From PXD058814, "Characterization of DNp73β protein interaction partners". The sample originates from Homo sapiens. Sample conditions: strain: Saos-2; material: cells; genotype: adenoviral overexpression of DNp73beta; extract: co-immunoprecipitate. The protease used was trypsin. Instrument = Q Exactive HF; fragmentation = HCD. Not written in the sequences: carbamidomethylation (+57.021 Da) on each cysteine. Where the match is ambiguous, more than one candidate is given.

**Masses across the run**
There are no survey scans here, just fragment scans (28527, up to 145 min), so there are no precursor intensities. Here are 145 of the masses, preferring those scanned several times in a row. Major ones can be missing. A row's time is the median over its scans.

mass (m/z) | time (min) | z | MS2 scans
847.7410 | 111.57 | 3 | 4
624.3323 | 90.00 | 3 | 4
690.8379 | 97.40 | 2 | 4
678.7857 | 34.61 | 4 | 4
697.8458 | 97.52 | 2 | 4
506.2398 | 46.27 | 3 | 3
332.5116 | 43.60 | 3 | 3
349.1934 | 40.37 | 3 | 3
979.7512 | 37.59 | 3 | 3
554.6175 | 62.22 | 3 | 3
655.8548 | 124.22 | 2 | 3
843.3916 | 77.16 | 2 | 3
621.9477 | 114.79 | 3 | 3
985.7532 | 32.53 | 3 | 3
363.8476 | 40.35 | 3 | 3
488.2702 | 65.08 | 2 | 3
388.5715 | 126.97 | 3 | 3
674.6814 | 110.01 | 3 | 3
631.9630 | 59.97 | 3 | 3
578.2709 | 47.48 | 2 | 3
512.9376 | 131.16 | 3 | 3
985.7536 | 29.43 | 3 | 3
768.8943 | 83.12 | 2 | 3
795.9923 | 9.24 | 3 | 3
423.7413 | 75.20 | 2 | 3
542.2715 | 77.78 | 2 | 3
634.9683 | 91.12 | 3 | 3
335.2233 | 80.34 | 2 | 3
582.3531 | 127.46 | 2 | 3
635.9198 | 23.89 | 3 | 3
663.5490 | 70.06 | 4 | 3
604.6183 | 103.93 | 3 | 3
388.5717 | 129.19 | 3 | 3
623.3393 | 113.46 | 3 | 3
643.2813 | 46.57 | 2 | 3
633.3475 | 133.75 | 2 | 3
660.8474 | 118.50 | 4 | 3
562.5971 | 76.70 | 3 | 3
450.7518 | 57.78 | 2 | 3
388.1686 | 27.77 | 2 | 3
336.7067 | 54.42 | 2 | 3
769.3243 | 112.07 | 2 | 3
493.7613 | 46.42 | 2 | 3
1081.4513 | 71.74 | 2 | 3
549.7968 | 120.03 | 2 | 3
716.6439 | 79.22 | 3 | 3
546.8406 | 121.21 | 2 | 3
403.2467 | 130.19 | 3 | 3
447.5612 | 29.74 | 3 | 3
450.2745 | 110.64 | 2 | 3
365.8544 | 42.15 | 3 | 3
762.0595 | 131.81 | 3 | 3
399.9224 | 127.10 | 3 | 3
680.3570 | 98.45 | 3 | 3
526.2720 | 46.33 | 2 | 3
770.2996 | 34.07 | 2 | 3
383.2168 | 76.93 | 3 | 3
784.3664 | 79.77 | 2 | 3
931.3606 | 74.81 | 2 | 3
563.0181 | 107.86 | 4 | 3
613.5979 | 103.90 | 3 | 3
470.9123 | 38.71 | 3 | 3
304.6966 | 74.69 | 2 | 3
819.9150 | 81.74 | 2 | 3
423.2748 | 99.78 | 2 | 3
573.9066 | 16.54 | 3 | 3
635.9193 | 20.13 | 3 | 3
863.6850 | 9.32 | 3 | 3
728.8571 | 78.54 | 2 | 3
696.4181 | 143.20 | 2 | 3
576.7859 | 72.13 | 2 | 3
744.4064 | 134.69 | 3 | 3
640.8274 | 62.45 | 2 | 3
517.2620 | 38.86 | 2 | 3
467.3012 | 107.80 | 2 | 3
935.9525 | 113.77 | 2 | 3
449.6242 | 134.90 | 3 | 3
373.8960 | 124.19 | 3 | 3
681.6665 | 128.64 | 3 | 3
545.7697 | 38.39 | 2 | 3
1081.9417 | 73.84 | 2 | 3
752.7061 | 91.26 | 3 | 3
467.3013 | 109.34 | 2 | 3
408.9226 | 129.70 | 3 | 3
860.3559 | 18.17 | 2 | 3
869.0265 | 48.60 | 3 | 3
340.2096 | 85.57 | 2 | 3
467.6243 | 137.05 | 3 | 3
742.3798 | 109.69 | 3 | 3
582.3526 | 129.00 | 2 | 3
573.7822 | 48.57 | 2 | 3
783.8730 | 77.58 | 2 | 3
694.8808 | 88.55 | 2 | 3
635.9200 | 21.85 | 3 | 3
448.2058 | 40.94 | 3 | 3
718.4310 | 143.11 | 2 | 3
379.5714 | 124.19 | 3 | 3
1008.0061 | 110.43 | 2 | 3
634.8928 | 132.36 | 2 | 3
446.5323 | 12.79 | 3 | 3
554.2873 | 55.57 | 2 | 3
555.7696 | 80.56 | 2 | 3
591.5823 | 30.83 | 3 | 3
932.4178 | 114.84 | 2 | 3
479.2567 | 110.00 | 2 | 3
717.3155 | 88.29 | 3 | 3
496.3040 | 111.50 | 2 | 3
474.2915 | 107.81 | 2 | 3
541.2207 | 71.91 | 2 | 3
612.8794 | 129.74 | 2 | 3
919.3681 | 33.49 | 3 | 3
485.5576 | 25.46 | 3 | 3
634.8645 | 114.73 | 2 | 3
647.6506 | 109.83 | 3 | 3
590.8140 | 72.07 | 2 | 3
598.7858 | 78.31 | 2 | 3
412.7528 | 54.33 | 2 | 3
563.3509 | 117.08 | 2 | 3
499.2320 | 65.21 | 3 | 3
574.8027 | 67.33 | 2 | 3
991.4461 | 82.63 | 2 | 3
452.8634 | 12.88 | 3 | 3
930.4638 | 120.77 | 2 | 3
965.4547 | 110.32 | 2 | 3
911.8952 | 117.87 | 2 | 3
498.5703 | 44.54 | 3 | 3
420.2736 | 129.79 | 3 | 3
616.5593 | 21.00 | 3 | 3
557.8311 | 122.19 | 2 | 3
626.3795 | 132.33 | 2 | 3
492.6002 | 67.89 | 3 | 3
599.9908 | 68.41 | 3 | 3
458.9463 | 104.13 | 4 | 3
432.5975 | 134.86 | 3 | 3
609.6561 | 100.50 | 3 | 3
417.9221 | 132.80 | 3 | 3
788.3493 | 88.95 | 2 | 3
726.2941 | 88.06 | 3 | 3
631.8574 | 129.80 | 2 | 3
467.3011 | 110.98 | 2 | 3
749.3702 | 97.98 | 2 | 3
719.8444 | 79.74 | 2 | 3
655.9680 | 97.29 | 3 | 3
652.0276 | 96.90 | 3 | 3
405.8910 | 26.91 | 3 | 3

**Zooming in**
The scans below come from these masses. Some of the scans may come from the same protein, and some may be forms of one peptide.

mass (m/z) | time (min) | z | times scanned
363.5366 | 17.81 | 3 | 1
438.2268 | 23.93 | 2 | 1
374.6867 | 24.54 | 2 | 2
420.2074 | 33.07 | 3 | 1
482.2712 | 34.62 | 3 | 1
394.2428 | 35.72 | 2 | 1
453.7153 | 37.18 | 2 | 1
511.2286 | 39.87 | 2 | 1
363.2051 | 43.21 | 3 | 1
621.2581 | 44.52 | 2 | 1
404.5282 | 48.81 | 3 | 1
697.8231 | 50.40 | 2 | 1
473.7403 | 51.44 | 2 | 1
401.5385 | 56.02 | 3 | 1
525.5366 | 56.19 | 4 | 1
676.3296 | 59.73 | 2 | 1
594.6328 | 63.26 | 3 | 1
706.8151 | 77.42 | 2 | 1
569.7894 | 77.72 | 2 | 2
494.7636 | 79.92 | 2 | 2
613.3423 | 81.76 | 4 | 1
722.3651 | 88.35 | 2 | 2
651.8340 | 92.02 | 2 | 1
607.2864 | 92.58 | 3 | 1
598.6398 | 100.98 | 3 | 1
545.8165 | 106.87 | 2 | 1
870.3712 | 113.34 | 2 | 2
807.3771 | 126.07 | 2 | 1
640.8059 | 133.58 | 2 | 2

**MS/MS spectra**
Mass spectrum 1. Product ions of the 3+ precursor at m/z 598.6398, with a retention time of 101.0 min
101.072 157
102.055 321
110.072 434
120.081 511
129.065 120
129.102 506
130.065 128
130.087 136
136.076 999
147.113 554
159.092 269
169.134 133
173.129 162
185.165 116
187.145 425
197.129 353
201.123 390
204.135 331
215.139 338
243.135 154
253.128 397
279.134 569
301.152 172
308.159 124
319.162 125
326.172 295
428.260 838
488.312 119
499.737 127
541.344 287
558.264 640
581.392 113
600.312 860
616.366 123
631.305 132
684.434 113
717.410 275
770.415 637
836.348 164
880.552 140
Proposed sequence: no peptide assigned

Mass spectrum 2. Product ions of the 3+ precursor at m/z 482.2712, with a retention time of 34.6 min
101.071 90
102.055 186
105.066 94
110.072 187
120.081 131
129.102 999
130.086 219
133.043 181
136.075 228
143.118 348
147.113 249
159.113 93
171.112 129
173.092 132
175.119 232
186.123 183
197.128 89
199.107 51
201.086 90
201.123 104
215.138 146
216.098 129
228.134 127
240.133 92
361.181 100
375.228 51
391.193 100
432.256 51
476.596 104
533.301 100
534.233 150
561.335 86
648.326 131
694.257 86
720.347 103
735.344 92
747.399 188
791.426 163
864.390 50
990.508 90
Proposed sequence: KLNVTEQEKIDK [90%]
Ions assigned: y1-H2O at 129.102, y1 at 147.113, y1-NH3 at 130.086, imm E at 102.055, parent-NH3+++ at 476.596, imm Q at 101.071, y8 at 990.508, y3 at 375.228

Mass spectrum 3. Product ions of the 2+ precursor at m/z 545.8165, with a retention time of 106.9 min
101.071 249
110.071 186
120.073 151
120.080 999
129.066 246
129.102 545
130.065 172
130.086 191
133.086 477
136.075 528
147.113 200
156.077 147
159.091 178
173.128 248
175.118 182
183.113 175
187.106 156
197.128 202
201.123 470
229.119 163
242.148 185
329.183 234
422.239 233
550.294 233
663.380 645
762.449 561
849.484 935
Proposed sequence: GALSVLQQFK [99%]
Ions assigned: imm F at 120.080, y7 at 849.484, y5 at 663.380, y6 at 762.449, y1-H2O at 129.102, int LS at 201.123, a2 at 101.071, int LS-CO at 173.128, b2 at 129.066, b4 at 329.183, y4 at 550.294, y3 at 422.239, y1 at 147.113, y1-NH3 at 130.086, b3 at 242.148, int LS-H2O at 183.113, int SV at 187.106

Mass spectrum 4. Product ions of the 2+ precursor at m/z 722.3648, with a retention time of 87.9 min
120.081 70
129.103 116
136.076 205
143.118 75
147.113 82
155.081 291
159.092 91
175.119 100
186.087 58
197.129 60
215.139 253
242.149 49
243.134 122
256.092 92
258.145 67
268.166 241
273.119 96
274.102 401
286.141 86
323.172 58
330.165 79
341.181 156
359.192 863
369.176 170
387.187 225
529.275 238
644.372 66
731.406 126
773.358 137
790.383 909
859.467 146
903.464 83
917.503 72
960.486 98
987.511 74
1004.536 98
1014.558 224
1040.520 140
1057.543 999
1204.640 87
Proposed sequence: not identified

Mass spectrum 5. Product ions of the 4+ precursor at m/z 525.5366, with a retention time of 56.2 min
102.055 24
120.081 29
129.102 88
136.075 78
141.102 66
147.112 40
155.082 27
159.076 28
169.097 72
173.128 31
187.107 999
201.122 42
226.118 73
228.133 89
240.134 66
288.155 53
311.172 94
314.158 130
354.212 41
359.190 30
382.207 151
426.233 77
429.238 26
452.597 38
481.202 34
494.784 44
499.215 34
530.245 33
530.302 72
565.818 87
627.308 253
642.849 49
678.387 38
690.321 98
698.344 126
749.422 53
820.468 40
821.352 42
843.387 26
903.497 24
Proposed sequence: TTIGVEFSTRTVM[+15.9949]LGTAAVK at M+1 [30%]; anything else [70%]
Ions assigned: y1-H2O at 129.102, y14++ at 749.422, y10-H2O++ at 494.784, y1 at 147.112, imm F at 120.081, imm E at 102.055

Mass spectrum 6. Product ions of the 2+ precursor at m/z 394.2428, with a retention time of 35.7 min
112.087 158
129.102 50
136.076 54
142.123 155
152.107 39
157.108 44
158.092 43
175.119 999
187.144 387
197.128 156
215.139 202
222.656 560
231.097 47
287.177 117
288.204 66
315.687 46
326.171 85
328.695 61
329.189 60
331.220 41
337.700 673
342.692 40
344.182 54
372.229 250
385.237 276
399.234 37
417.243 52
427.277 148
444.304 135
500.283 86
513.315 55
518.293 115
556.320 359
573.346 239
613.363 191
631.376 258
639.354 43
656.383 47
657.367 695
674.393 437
Proposed sequence: KGADKLR [40%]; anything else [60%]
Ions assigned: y1 at 175.119, parent-H2O++ at 385.237, b6 at 613.363, imm R-NH3 at 112.087, b5 at 500.283, y2 at 288.204, y4-H2O at 513.315, y1-H2O at 157.108, y1-NH3 at 158.092

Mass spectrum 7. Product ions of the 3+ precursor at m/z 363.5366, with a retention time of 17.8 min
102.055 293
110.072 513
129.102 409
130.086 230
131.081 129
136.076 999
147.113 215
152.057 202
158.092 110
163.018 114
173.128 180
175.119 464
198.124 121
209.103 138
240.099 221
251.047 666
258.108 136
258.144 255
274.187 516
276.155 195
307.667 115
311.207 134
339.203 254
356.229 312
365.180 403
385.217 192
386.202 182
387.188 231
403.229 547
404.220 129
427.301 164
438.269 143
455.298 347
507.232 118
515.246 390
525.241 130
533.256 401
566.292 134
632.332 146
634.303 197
Proposed sequence: KLNVTEQEK [99%]
Ions assigned: y1-H2O at 129.102, y4 at 533.256, y4-H2O at 515.246, b4 at 455.298, b3 at 356.229, imm E at 102.055, y2-H2O at 258.144, b3-NH3 at 339.203, y3-NH3 at 387.188, y1-NH3 at 130.086, y1 at 147.113, y5 at 634.303, y2 at 276.155, y3-H2O at 386.202, a4 at 427.301, b4-NH3 at 438.269

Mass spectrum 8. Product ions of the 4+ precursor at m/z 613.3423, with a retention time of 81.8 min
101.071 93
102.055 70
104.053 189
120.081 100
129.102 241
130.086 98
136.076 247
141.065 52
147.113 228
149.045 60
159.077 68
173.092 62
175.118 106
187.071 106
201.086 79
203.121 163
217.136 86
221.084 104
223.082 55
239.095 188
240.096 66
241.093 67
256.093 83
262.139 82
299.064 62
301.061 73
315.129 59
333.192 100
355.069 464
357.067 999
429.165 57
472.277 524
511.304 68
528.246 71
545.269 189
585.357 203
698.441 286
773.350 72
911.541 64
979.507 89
Proposed sequence: no reliable match

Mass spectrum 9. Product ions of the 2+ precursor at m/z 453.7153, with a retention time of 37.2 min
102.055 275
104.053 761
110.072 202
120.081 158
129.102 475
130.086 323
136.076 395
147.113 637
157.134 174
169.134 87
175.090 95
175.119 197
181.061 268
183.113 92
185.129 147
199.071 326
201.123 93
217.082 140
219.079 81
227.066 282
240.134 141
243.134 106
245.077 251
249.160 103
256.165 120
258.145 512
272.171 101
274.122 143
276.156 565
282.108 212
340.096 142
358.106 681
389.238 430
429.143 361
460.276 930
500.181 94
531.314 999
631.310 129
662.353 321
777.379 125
Proposed sequence: EDMAALEK [99%]
Ions assigned: y5 at 531.314, y4 at 460.276, imm M at 104.053, b3-H2O at 358.106, y1 at 147.113, y2 at 276.156, y2-H2O at 258.145, y1-H2O at 129.102, y3 at 389.238, b4-H2O at 429.143, y1-NH3 at 130.086, y6 at 662.353, b2-H2O at 227.066, a1 at 102.055, b2 at 245.077, int AL-CO at 157.134, int AL at 185.129, int MAA at 274.122, a2 at 217.082, y7 at 777.379, int AAL at 256.165, int LE at 243.134, b5-H2O at 500.181

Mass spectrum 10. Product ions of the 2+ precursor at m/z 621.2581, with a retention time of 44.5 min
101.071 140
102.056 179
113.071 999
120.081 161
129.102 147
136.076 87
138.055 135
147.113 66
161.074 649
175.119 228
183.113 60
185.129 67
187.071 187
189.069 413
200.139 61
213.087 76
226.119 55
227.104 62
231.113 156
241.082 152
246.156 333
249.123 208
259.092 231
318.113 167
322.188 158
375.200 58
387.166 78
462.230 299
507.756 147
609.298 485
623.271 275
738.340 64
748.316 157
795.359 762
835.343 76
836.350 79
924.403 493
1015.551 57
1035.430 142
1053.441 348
Proposed sequence: GMEEGEFSEAR [99%]
Ions assigned: y7 at 795.359, a2 at 161.074, y8 at 924.403, y5 at 609.298, b2 at 189.069, y9 at 1053.441, y2 at 246.156, y4 at 462.230, int EE at 259.092, y1 at 175.119, int EG at 187.071, imm E at 102.056, b3 at 318.113, imm F at 120.081, int EE-H2O at 241.082, y9-H2O at 1035.430, y6 at 738.340, y3 at 375.200

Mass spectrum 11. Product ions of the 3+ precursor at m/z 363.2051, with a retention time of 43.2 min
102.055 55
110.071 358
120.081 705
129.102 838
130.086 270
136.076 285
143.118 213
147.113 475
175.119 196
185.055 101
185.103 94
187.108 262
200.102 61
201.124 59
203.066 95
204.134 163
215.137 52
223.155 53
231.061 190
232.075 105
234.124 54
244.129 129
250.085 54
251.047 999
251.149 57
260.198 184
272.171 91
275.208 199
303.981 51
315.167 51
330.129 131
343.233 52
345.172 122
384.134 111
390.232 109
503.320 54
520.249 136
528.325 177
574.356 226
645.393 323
Proposed sequence: IDDVAALDKK [99%]
Ions assigned: y1-H2O at 129.102, y1 at 147.113, y6 at 645.393, y1-NH3 at 130.086, y3-NH3++ at 187.108, y5 at 574.356, y2 at 275.208, int DDV at 330.129, y3 at 390.232, a2 at 201.124, y4 at 503.320

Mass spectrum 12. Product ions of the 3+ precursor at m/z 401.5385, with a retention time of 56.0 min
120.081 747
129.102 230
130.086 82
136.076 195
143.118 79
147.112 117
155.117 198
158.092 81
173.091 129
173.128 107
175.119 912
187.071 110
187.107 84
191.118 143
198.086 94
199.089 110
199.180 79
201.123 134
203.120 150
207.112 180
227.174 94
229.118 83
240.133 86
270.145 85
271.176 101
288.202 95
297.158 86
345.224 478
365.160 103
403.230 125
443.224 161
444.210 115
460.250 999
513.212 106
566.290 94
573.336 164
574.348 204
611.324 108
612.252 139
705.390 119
Proposed sequence: EDQKEIGDLR [99%]
Ions assigned: y4 at 460.250, y1 at 175.119, y5 at 573.336, y4-NH3 at 443.224, y3 at 403.230, y2-NH3 at 271.176, y2 at 288.202, y1-NH3 at 158.092

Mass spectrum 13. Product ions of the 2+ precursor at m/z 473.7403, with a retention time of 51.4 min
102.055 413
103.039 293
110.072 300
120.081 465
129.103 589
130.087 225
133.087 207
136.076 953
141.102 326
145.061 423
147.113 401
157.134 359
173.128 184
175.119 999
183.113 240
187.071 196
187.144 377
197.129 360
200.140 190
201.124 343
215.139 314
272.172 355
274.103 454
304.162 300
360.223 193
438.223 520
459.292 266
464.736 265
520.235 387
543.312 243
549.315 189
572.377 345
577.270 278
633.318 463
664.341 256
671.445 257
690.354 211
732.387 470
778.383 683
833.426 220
Proposed sequence: APNDFNLR [95%]
Ions assigned: y1 at 175.119, y6 at 778.383, y7++ at 438.223, imm F at 120.081, a2 at 141.102, parent-H2O++ at 464.736, y5 at 664.341, y4 at 549.315
Apparently also in the isolation window: SGEVLVNVK/2 at m/z 472.77, with b2 at 145.061, y1 at 147.113, b3 at 274.103, y3 at 360.223, y4 at 459.292, y5 at 572.377, y6 at 671.445

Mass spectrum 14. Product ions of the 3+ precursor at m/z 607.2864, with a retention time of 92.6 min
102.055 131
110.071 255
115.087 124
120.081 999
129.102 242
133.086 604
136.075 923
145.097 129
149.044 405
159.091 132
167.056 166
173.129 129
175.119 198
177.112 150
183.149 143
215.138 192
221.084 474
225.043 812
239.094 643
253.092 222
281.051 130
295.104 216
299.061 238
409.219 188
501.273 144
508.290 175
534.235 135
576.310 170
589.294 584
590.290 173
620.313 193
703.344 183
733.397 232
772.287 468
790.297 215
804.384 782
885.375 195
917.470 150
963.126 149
Proposed sequence: not identified

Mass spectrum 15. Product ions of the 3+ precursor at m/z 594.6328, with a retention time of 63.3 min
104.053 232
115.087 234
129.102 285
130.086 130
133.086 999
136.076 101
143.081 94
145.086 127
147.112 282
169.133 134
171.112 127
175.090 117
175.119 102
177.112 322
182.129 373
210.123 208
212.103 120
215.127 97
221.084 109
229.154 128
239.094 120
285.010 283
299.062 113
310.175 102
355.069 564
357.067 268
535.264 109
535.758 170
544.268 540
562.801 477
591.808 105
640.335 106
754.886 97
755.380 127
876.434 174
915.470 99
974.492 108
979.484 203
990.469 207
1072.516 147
Proposed sequence: AAMAASPHAVDGNTVELK [90%]
Ions assigned: y1-H2O at 129.102, y1 at 147.112, a2 at 115.087, imm M at 104.053, y1-NH3 at 130.086, y15++ isotope at 755.380, y12++ at 640.335, y11++ at 591.808, y15++ at 754.886, b2 at 143.081

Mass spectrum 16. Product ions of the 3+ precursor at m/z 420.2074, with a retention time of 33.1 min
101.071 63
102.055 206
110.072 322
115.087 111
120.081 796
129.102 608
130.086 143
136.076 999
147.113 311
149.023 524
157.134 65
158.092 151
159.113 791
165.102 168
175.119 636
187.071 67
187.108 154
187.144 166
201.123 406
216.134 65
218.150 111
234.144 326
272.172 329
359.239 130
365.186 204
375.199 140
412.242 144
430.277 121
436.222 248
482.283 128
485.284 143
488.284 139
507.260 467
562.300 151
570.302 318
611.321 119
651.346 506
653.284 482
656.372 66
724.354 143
Proposed sequence: VTHEDAVAAMSK [99%]
Ions assigned: y1-H2O at 129.102, b6 at 653.284, y5 at 507.260, b2 at 201.123, y2 at 234.144, imm H at 110.072, y1 at 147.113, y4 at 436.222, imm E at 102.055, y3 at 365.186, y1-NH3 at 130.086, y2-H2O at 216.134

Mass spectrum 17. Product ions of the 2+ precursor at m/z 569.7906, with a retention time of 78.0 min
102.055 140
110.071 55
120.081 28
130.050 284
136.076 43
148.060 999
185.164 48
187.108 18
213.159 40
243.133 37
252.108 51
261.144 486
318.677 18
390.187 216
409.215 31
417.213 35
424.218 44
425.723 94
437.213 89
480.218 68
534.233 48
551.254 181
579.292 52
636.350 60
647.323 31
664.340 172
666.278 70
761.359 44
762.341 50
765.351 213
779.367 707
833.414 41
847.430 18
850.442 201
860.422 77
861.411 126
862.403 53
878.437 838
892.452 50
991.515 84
Proposed sequence: unknown

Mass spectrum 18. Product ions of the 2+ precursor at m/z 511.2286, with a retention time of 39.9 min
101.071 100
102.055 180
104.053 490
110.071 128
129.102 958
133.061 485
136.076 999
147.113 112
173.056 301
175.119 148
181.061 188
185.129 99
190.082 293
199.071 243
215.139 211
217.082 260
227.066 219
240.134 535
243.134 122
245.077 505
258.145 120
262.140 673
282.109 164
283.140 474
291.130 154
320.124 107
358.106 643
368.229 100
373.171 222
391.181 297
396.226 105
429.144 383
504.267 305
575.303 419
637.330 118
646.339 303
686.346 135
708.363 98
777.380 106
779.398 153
Relative to scan 9, the neutral mass is about 115.03 Da heavier. Shared peaks include that scan's b2. Moved by the same mass: that scan's y1 to 262.140 (y2 here), y2 to 391.181 (y3 here), y3 to 504.267 (y4 here), y4 to 575.303 (y5 here), y5 to 646.339 (y6 here).
Proposed sequence: EDMAALEKD [99%]
Ions assigned: y2 at 262.140, b3-H2O at 358.106, int EK-H2O at 240.134, b2 at 245.077, imm M at 104.053, y5 at 575.303, b4-H2O at 429.144, y4 at 504.267, y6 at 646.339, y3 at 391.181, a2 at 217.082, y3-H2O at 373.171, b2-H2O at 227.066, int LE-CO at 215.139, a1 at 102.055, int LE at 243.134, int EK at 258.145, y7 at 777.380, int AL at 185.129

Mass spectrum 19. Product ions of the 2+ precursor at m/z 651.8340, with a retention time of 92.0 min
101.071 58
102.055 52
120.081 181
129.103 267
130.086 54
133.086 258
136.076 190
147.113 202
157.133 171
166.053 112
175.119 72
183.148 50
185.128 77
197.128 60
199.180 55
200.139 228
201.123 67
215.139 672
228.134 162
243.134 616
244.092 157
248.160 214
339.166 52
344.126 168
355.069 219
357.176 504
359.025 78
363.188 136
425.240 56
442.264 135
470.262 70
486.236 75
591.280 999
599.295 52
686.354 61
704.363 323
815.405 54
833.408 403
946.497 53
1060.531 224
Proposed sequence: IENIELPMDTK [99%]
Ions assigned: y5 at 591.280, a2 at 215.139, b2 at 243.134, b3 at 357.176, y7 at 833.408, y6 at 704.363, y1-H2O at 129.103, int NI-CO at 200.139, y9 at 1060.531, y2 at 248.160, y1 at 147.113, int PMD at 344.126, int NI at 228.134, int EN at 244.092, y3 at 363.188, a4 at 442.264, b4 at 470.262, y6-H2O at 686.354, y7-H2O at 815.405, y1-NH3 at 130.086, y8 at 946.497, imm E at 102.055, b3-H2O at 339.166

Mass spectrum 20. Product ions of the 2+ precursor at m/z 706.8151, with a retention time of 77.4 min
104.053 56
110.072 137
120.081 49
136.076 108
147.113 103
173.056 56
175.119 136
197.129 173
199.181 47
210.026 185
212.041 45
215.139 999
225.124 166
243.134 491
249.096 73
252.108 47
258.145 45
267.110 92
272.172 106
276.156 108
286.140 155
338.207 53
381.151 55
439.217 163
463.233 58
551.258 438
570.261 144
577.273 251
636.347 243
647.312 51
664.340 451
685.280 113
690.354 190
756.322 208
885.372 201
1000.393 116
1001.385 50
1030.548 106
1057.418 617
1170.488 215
Proposed sequence: unidentified

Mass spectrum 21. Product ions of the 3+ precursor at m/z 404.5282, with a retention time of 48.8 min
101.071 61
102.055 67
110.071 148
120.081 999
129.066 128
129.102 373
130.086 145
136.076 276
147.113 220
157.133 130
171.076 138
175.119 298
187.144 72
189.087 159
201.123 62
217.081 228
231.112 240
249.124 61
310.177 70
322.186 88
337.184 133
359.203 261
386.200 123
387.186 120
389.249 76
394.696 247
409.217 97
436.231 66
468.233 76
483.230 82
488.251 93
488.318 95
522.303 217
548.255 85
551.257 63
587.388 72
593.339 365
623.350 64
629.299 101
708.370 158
Proposed sequence: no peptide assigned

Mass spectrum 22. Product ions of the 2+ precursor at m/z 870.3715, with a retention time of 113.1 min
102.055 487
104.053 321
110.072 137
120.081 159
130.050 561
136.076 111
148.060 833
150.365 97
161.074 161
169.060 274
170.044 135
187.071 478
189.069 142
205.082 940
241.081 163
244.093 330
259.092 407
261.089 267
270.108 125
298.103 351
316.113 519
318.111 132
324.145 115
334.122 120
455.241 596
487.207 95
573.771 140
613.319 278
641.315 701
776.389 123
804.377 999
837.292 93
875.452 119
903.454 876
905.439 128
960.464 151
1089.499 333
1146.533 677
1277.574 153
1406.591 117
Proposed sequence: AFVHWYVGEGMEEGE [99%]
Ions assigned: b6 at 804.377, y2 at 205.082, b7 at 903.454, y1 at 148.060, b5 at 641.315, b10 at 1146.533, b4 at 455.241, y1-H2O at 130.050, y3-H2O at 316.113, imm E at 102.055, y2-H2O at 187.071, int EE at 259.092, b9 at 1089.499, int GEG at 244.093, imm M at 104.053, a5 at 613.319, int ME at 261.089, int EE-H2O at 241.081, int GM-CO at 161.074, imm F at 120.081, b11 at 1277.574, b8 at 960.464, int GM at 189.069, b10++ at 573.771, imm H at 110.072, int EGM at 318.111, a6 at 776.389, y3 at 334.122, a7 at 875.452, int HW at 324.145, imm Y at 136.076, int HWY at 487.207, y8 at 837.292

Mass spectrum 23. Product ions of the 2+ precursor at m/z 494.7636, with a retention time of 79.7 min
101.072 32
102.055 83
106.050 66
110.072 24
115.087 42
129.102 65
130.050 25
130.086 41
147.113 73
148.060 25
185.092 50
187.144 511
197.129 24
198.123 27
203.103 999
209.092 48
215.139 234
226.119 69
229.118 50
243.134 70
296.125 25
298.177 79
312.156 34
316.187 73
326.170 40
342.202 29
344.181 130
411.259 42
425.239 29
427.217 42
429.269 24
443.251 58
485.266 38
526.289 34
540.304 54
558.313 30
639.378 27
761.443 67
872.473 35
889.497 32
Proposed sequence: TITLEVEPS [99%]
Ions assigned: y2 at 203.103, a2 at 187.144, b2 at 215.139, int TLE at 344.181, imm E at 102.055, b3-H2O at 298.177, b3 at 316.187, int LE at 243.134, y1 at 106.050, int TLEV at 443.251, b5-H2O at 540.304, y2-H2O at 185.092, int EV at 229.118, b4-H2O at 411.259, int VEP at 326.170, b5 at 558.313, int LEV at 342.202, b6-H2O at 639.378, b2-H2O at 197.129, b4 at 429.269

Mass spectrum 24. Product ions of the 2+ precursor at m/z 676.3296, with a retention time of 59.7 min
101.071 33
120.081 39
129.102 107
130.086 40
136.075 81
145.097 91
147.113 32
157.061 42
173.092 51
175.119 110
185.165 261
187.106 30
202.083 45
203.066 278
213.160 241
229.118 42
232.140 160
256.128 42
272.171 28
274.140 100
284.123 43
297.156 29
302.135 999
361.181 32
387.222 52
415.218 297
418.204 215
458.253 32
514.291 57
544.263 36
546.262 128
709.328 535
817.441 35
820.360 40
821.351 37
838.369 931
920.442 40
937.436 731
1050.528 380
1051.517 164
Proposed sequence: SDVLVEYQGEGR [99%]
Ions assigned: b3 at 302.135, y7 at 838.369, y8 at 937.436, y6 at 709.328, y9 at 1050.528, b4 at 415.218, b2 at 203.066, int VL-CO at 185.165, int VL at 213.160, y4 at 418.204, y2 at 232.140, y5 at 546.262, y1 at 175.119, a3 at 274.140, imm Y at 136.075, b5 at 514.291, a4 at 387.222, b3-H2O at 284.123, int VE at 229.118, y7-H2O at 820.360, imm Q at 101.071, y3 at 361.181

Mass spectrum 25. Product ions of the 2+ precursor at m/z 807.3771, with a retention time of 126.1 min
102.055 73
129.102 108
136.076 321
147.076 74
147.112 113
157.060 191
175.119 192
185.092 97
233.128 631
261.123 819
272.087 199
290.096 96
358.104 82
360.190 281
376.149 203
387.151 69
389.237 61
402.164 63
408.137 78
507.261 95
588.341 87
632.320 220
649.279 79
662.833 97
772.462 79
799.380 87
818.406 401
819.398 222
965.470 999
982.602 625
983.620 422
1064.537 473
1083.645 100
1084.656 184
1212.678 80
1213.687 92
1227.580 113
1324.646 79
Proposed sequence: SSDPYVFWNELEK [99%]
Ions assigned: y7 at 965.470, int PY at 261.123, int PY-CO at 233.128, y8 at 1064.537, y6 at 818.406, imm Y at 136.076, int PYV at 360.190, y5 at 632.320, int DPY at 376.149, b3-H2O at 272.087, b2-H2O at 157.060, y9 at 1227.580, y1 at 147.112, y1-H2O at 129.102, y10++ at 662.833, b3 at 290.096, int PYVF at 507.261, b6 at 649.279, y10 at 1324.646, a2 at 147.076, imm E at 102.055, b4 at 387.151, y3 at 389.237

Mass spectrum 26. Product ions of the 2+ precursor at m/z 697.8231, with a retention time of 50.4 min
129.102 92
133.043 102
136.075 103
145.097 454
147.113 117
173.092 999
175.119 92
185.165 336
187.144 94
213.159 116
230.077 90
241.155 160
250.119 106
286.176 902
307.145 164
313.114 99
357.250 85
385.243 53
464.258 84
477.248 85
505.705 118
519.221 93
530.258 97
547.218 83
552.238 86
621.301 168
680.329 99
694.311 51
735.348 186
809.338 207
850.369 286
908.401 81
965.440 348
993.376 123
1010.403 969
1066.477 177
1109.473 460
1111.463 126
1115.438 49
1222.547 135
Proposed sequence: TALVCDNGSGLCK [99%]
Ions assigned: b2 at 173.092, y9 at 1010.403, b3 at 286.176, y10 at 1109.473, a2 at 145.097, int LV-CO at 185.165, y8 at 850.369, y7 at 735.348, y6 at 621.301, y2 at 307.145, y11 at 1222.547, y9-NH3 at 993.376, y9++ at 505.705, y1 at 147.113, int LV at 213.159, imm C(cam) at 133.043, y1-H2O at 129.102, int DN at 230.077, y4 at 477.248, a4 at 357.250, b4 at 385.243

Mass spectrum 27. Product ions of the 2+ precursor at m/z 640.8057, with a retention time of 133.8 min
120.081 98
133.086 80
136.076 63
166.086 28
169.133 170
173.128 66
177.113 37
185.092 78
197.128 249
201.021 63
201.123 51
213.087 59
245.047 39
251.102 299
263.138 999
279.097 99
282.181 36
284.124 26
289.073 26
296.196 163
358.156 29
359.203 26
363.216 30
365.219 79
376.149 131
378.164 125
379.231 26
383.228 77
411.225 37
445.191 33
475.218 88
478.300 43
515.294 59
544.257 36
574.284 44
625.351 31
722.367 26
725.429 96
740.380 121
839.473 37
Proposed sequence: DYPVVSIEDPF [99%]
Ions assigned: y2 at 263.138, a2 at 251.102, int PV at 197.128, int PV-CO at 169.133, int PVV at 296.196, b3 at 376.149, y3 at 378.164, b2 at 279.097, imm F at 120.081, b4 at 475.218, int DP-CO at 185.092, int PVVS at 383.228, int SI-CO at 173.128, imm Y at 136.076, int DP at 213.087, int SI at 201.123, b5 at 574.284, int SIED at 445.191, int PVVSIE at 625.351, y1 at 166.086

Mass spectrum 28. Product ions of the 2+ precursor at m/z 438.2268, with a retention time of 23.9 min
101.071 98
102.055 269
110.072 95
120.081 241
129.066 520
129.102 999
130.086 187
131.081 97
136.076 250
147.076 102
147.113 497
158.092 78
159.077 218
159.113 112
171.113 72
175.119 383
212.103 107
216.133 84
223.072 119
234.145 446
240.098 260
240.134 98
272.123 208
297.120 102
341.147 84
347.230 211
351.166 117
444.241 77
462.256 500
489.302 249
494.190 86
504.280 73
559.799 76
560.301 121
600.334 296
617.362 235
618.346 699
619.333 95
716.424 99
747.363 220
Proposed sequence: unidentified

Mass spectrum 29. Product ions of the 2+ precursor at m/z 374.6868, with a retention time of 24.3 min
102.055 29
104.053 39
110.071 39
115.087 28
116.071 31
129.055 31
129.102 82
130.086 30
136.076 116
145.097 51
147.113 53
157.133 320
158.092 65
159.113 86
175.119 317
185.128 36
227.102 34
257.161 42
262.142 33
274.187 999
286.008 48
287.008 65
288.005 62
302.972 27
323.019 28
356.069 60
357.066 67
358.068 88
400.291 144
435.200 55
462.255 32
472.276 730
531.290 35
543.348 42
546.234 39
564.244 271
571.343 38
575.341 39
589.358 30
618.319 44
Proposed sequence: unassigned

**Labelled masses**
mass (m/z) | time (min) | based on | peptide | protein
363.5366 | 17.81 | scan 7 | KLNVTEQEK | ENO1
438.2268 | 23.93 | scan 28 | not assigned | -
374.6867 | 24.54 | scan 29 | not assigned | -
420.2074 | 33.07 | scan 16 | VTHEDAVAAMSK | HNRNPH3
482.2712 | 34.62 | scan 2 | KLNVTEQEKIDK | ENO1
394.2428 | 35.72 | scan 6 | KGADKLR (only a guess) | -
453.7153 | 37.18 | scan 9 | EDMAALEK | TUBA1B (or a close relative)
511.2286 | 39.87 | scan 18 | EDMAALEKD | TUBA1B (or a close relative)
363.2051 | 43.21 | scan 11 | IDDVAALDKK | PYGL
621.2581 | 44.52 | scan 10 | GMEEGEFSEAR | TUBA1B (or a close relative)
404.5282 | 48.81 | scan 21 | not assigned | -
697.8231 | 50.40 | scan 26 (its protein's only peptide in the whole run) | TALVCDNGSGLCK | ACTA2 (or a close relative) (rests on one peptide)
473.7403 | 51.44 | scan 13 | APNDFNLR | PYGL
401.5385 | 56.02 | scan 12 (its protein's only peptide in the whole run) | EDQKEIGDLR | DLG5 (rests on one peptide)
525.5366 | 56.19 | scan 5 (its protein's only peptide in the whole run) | TTIGVEFSTRTVM[+15.9949]LGTAAVK at M+1 (only a guess) | RAB25, if the peptide is right (rests on one peptide)
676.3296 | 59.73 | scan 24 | SDVLVEYQGEGR | GNS
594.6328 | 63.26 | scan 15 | AAMAASPHAVDGNTVELK | HNRNPA0
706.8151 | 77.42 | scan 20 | not assigned | -
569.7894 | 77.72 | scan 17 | not assigned | -
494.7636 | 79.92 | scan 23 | TITLEVEPS | RPS27A (or a close relative)
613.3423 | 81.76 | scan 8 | not assigned | -
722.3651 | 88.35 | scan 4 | not assigned | -
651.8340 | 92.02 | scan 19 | IENIELPMDTK | HNRNPDL
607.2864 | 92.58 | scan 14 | not assigned | -
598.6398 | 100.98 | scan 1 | not assigned | -
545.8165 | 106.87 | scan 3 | GALSVLQQFK | HNRNPR
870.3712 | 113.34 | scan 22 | AFVHWYVGEGMEEGE | TUBA1B (or a close relative)
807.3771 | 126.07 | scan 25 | SSDPYVFWNELEK | PANX3
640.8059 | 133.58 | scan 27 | DYPVVSIEDPF | ENO1 (or a close relative)

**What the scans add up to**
- Scans 2, 7 and 27: 3 peptides of Alpha-enolase (ENO1, P06733). These scans cover residues 81-92 and 286-296 of its 434 residues. 1 of the peptides could also come from a close relative.
- Scans 9, 10, 18 and 22: 4 peptides of Tubulin alpha-1B chain (TUBA1B, P68363). These scans cover residues 403-431 of its 451 residues. Each could also come from a close relative.
- Scans 11 and 13: 2 peptides of Glycogen phosphorylase, liver form (PYGL, P06737). These scans cover residues 249-256 and 716-725 of its 847 residues.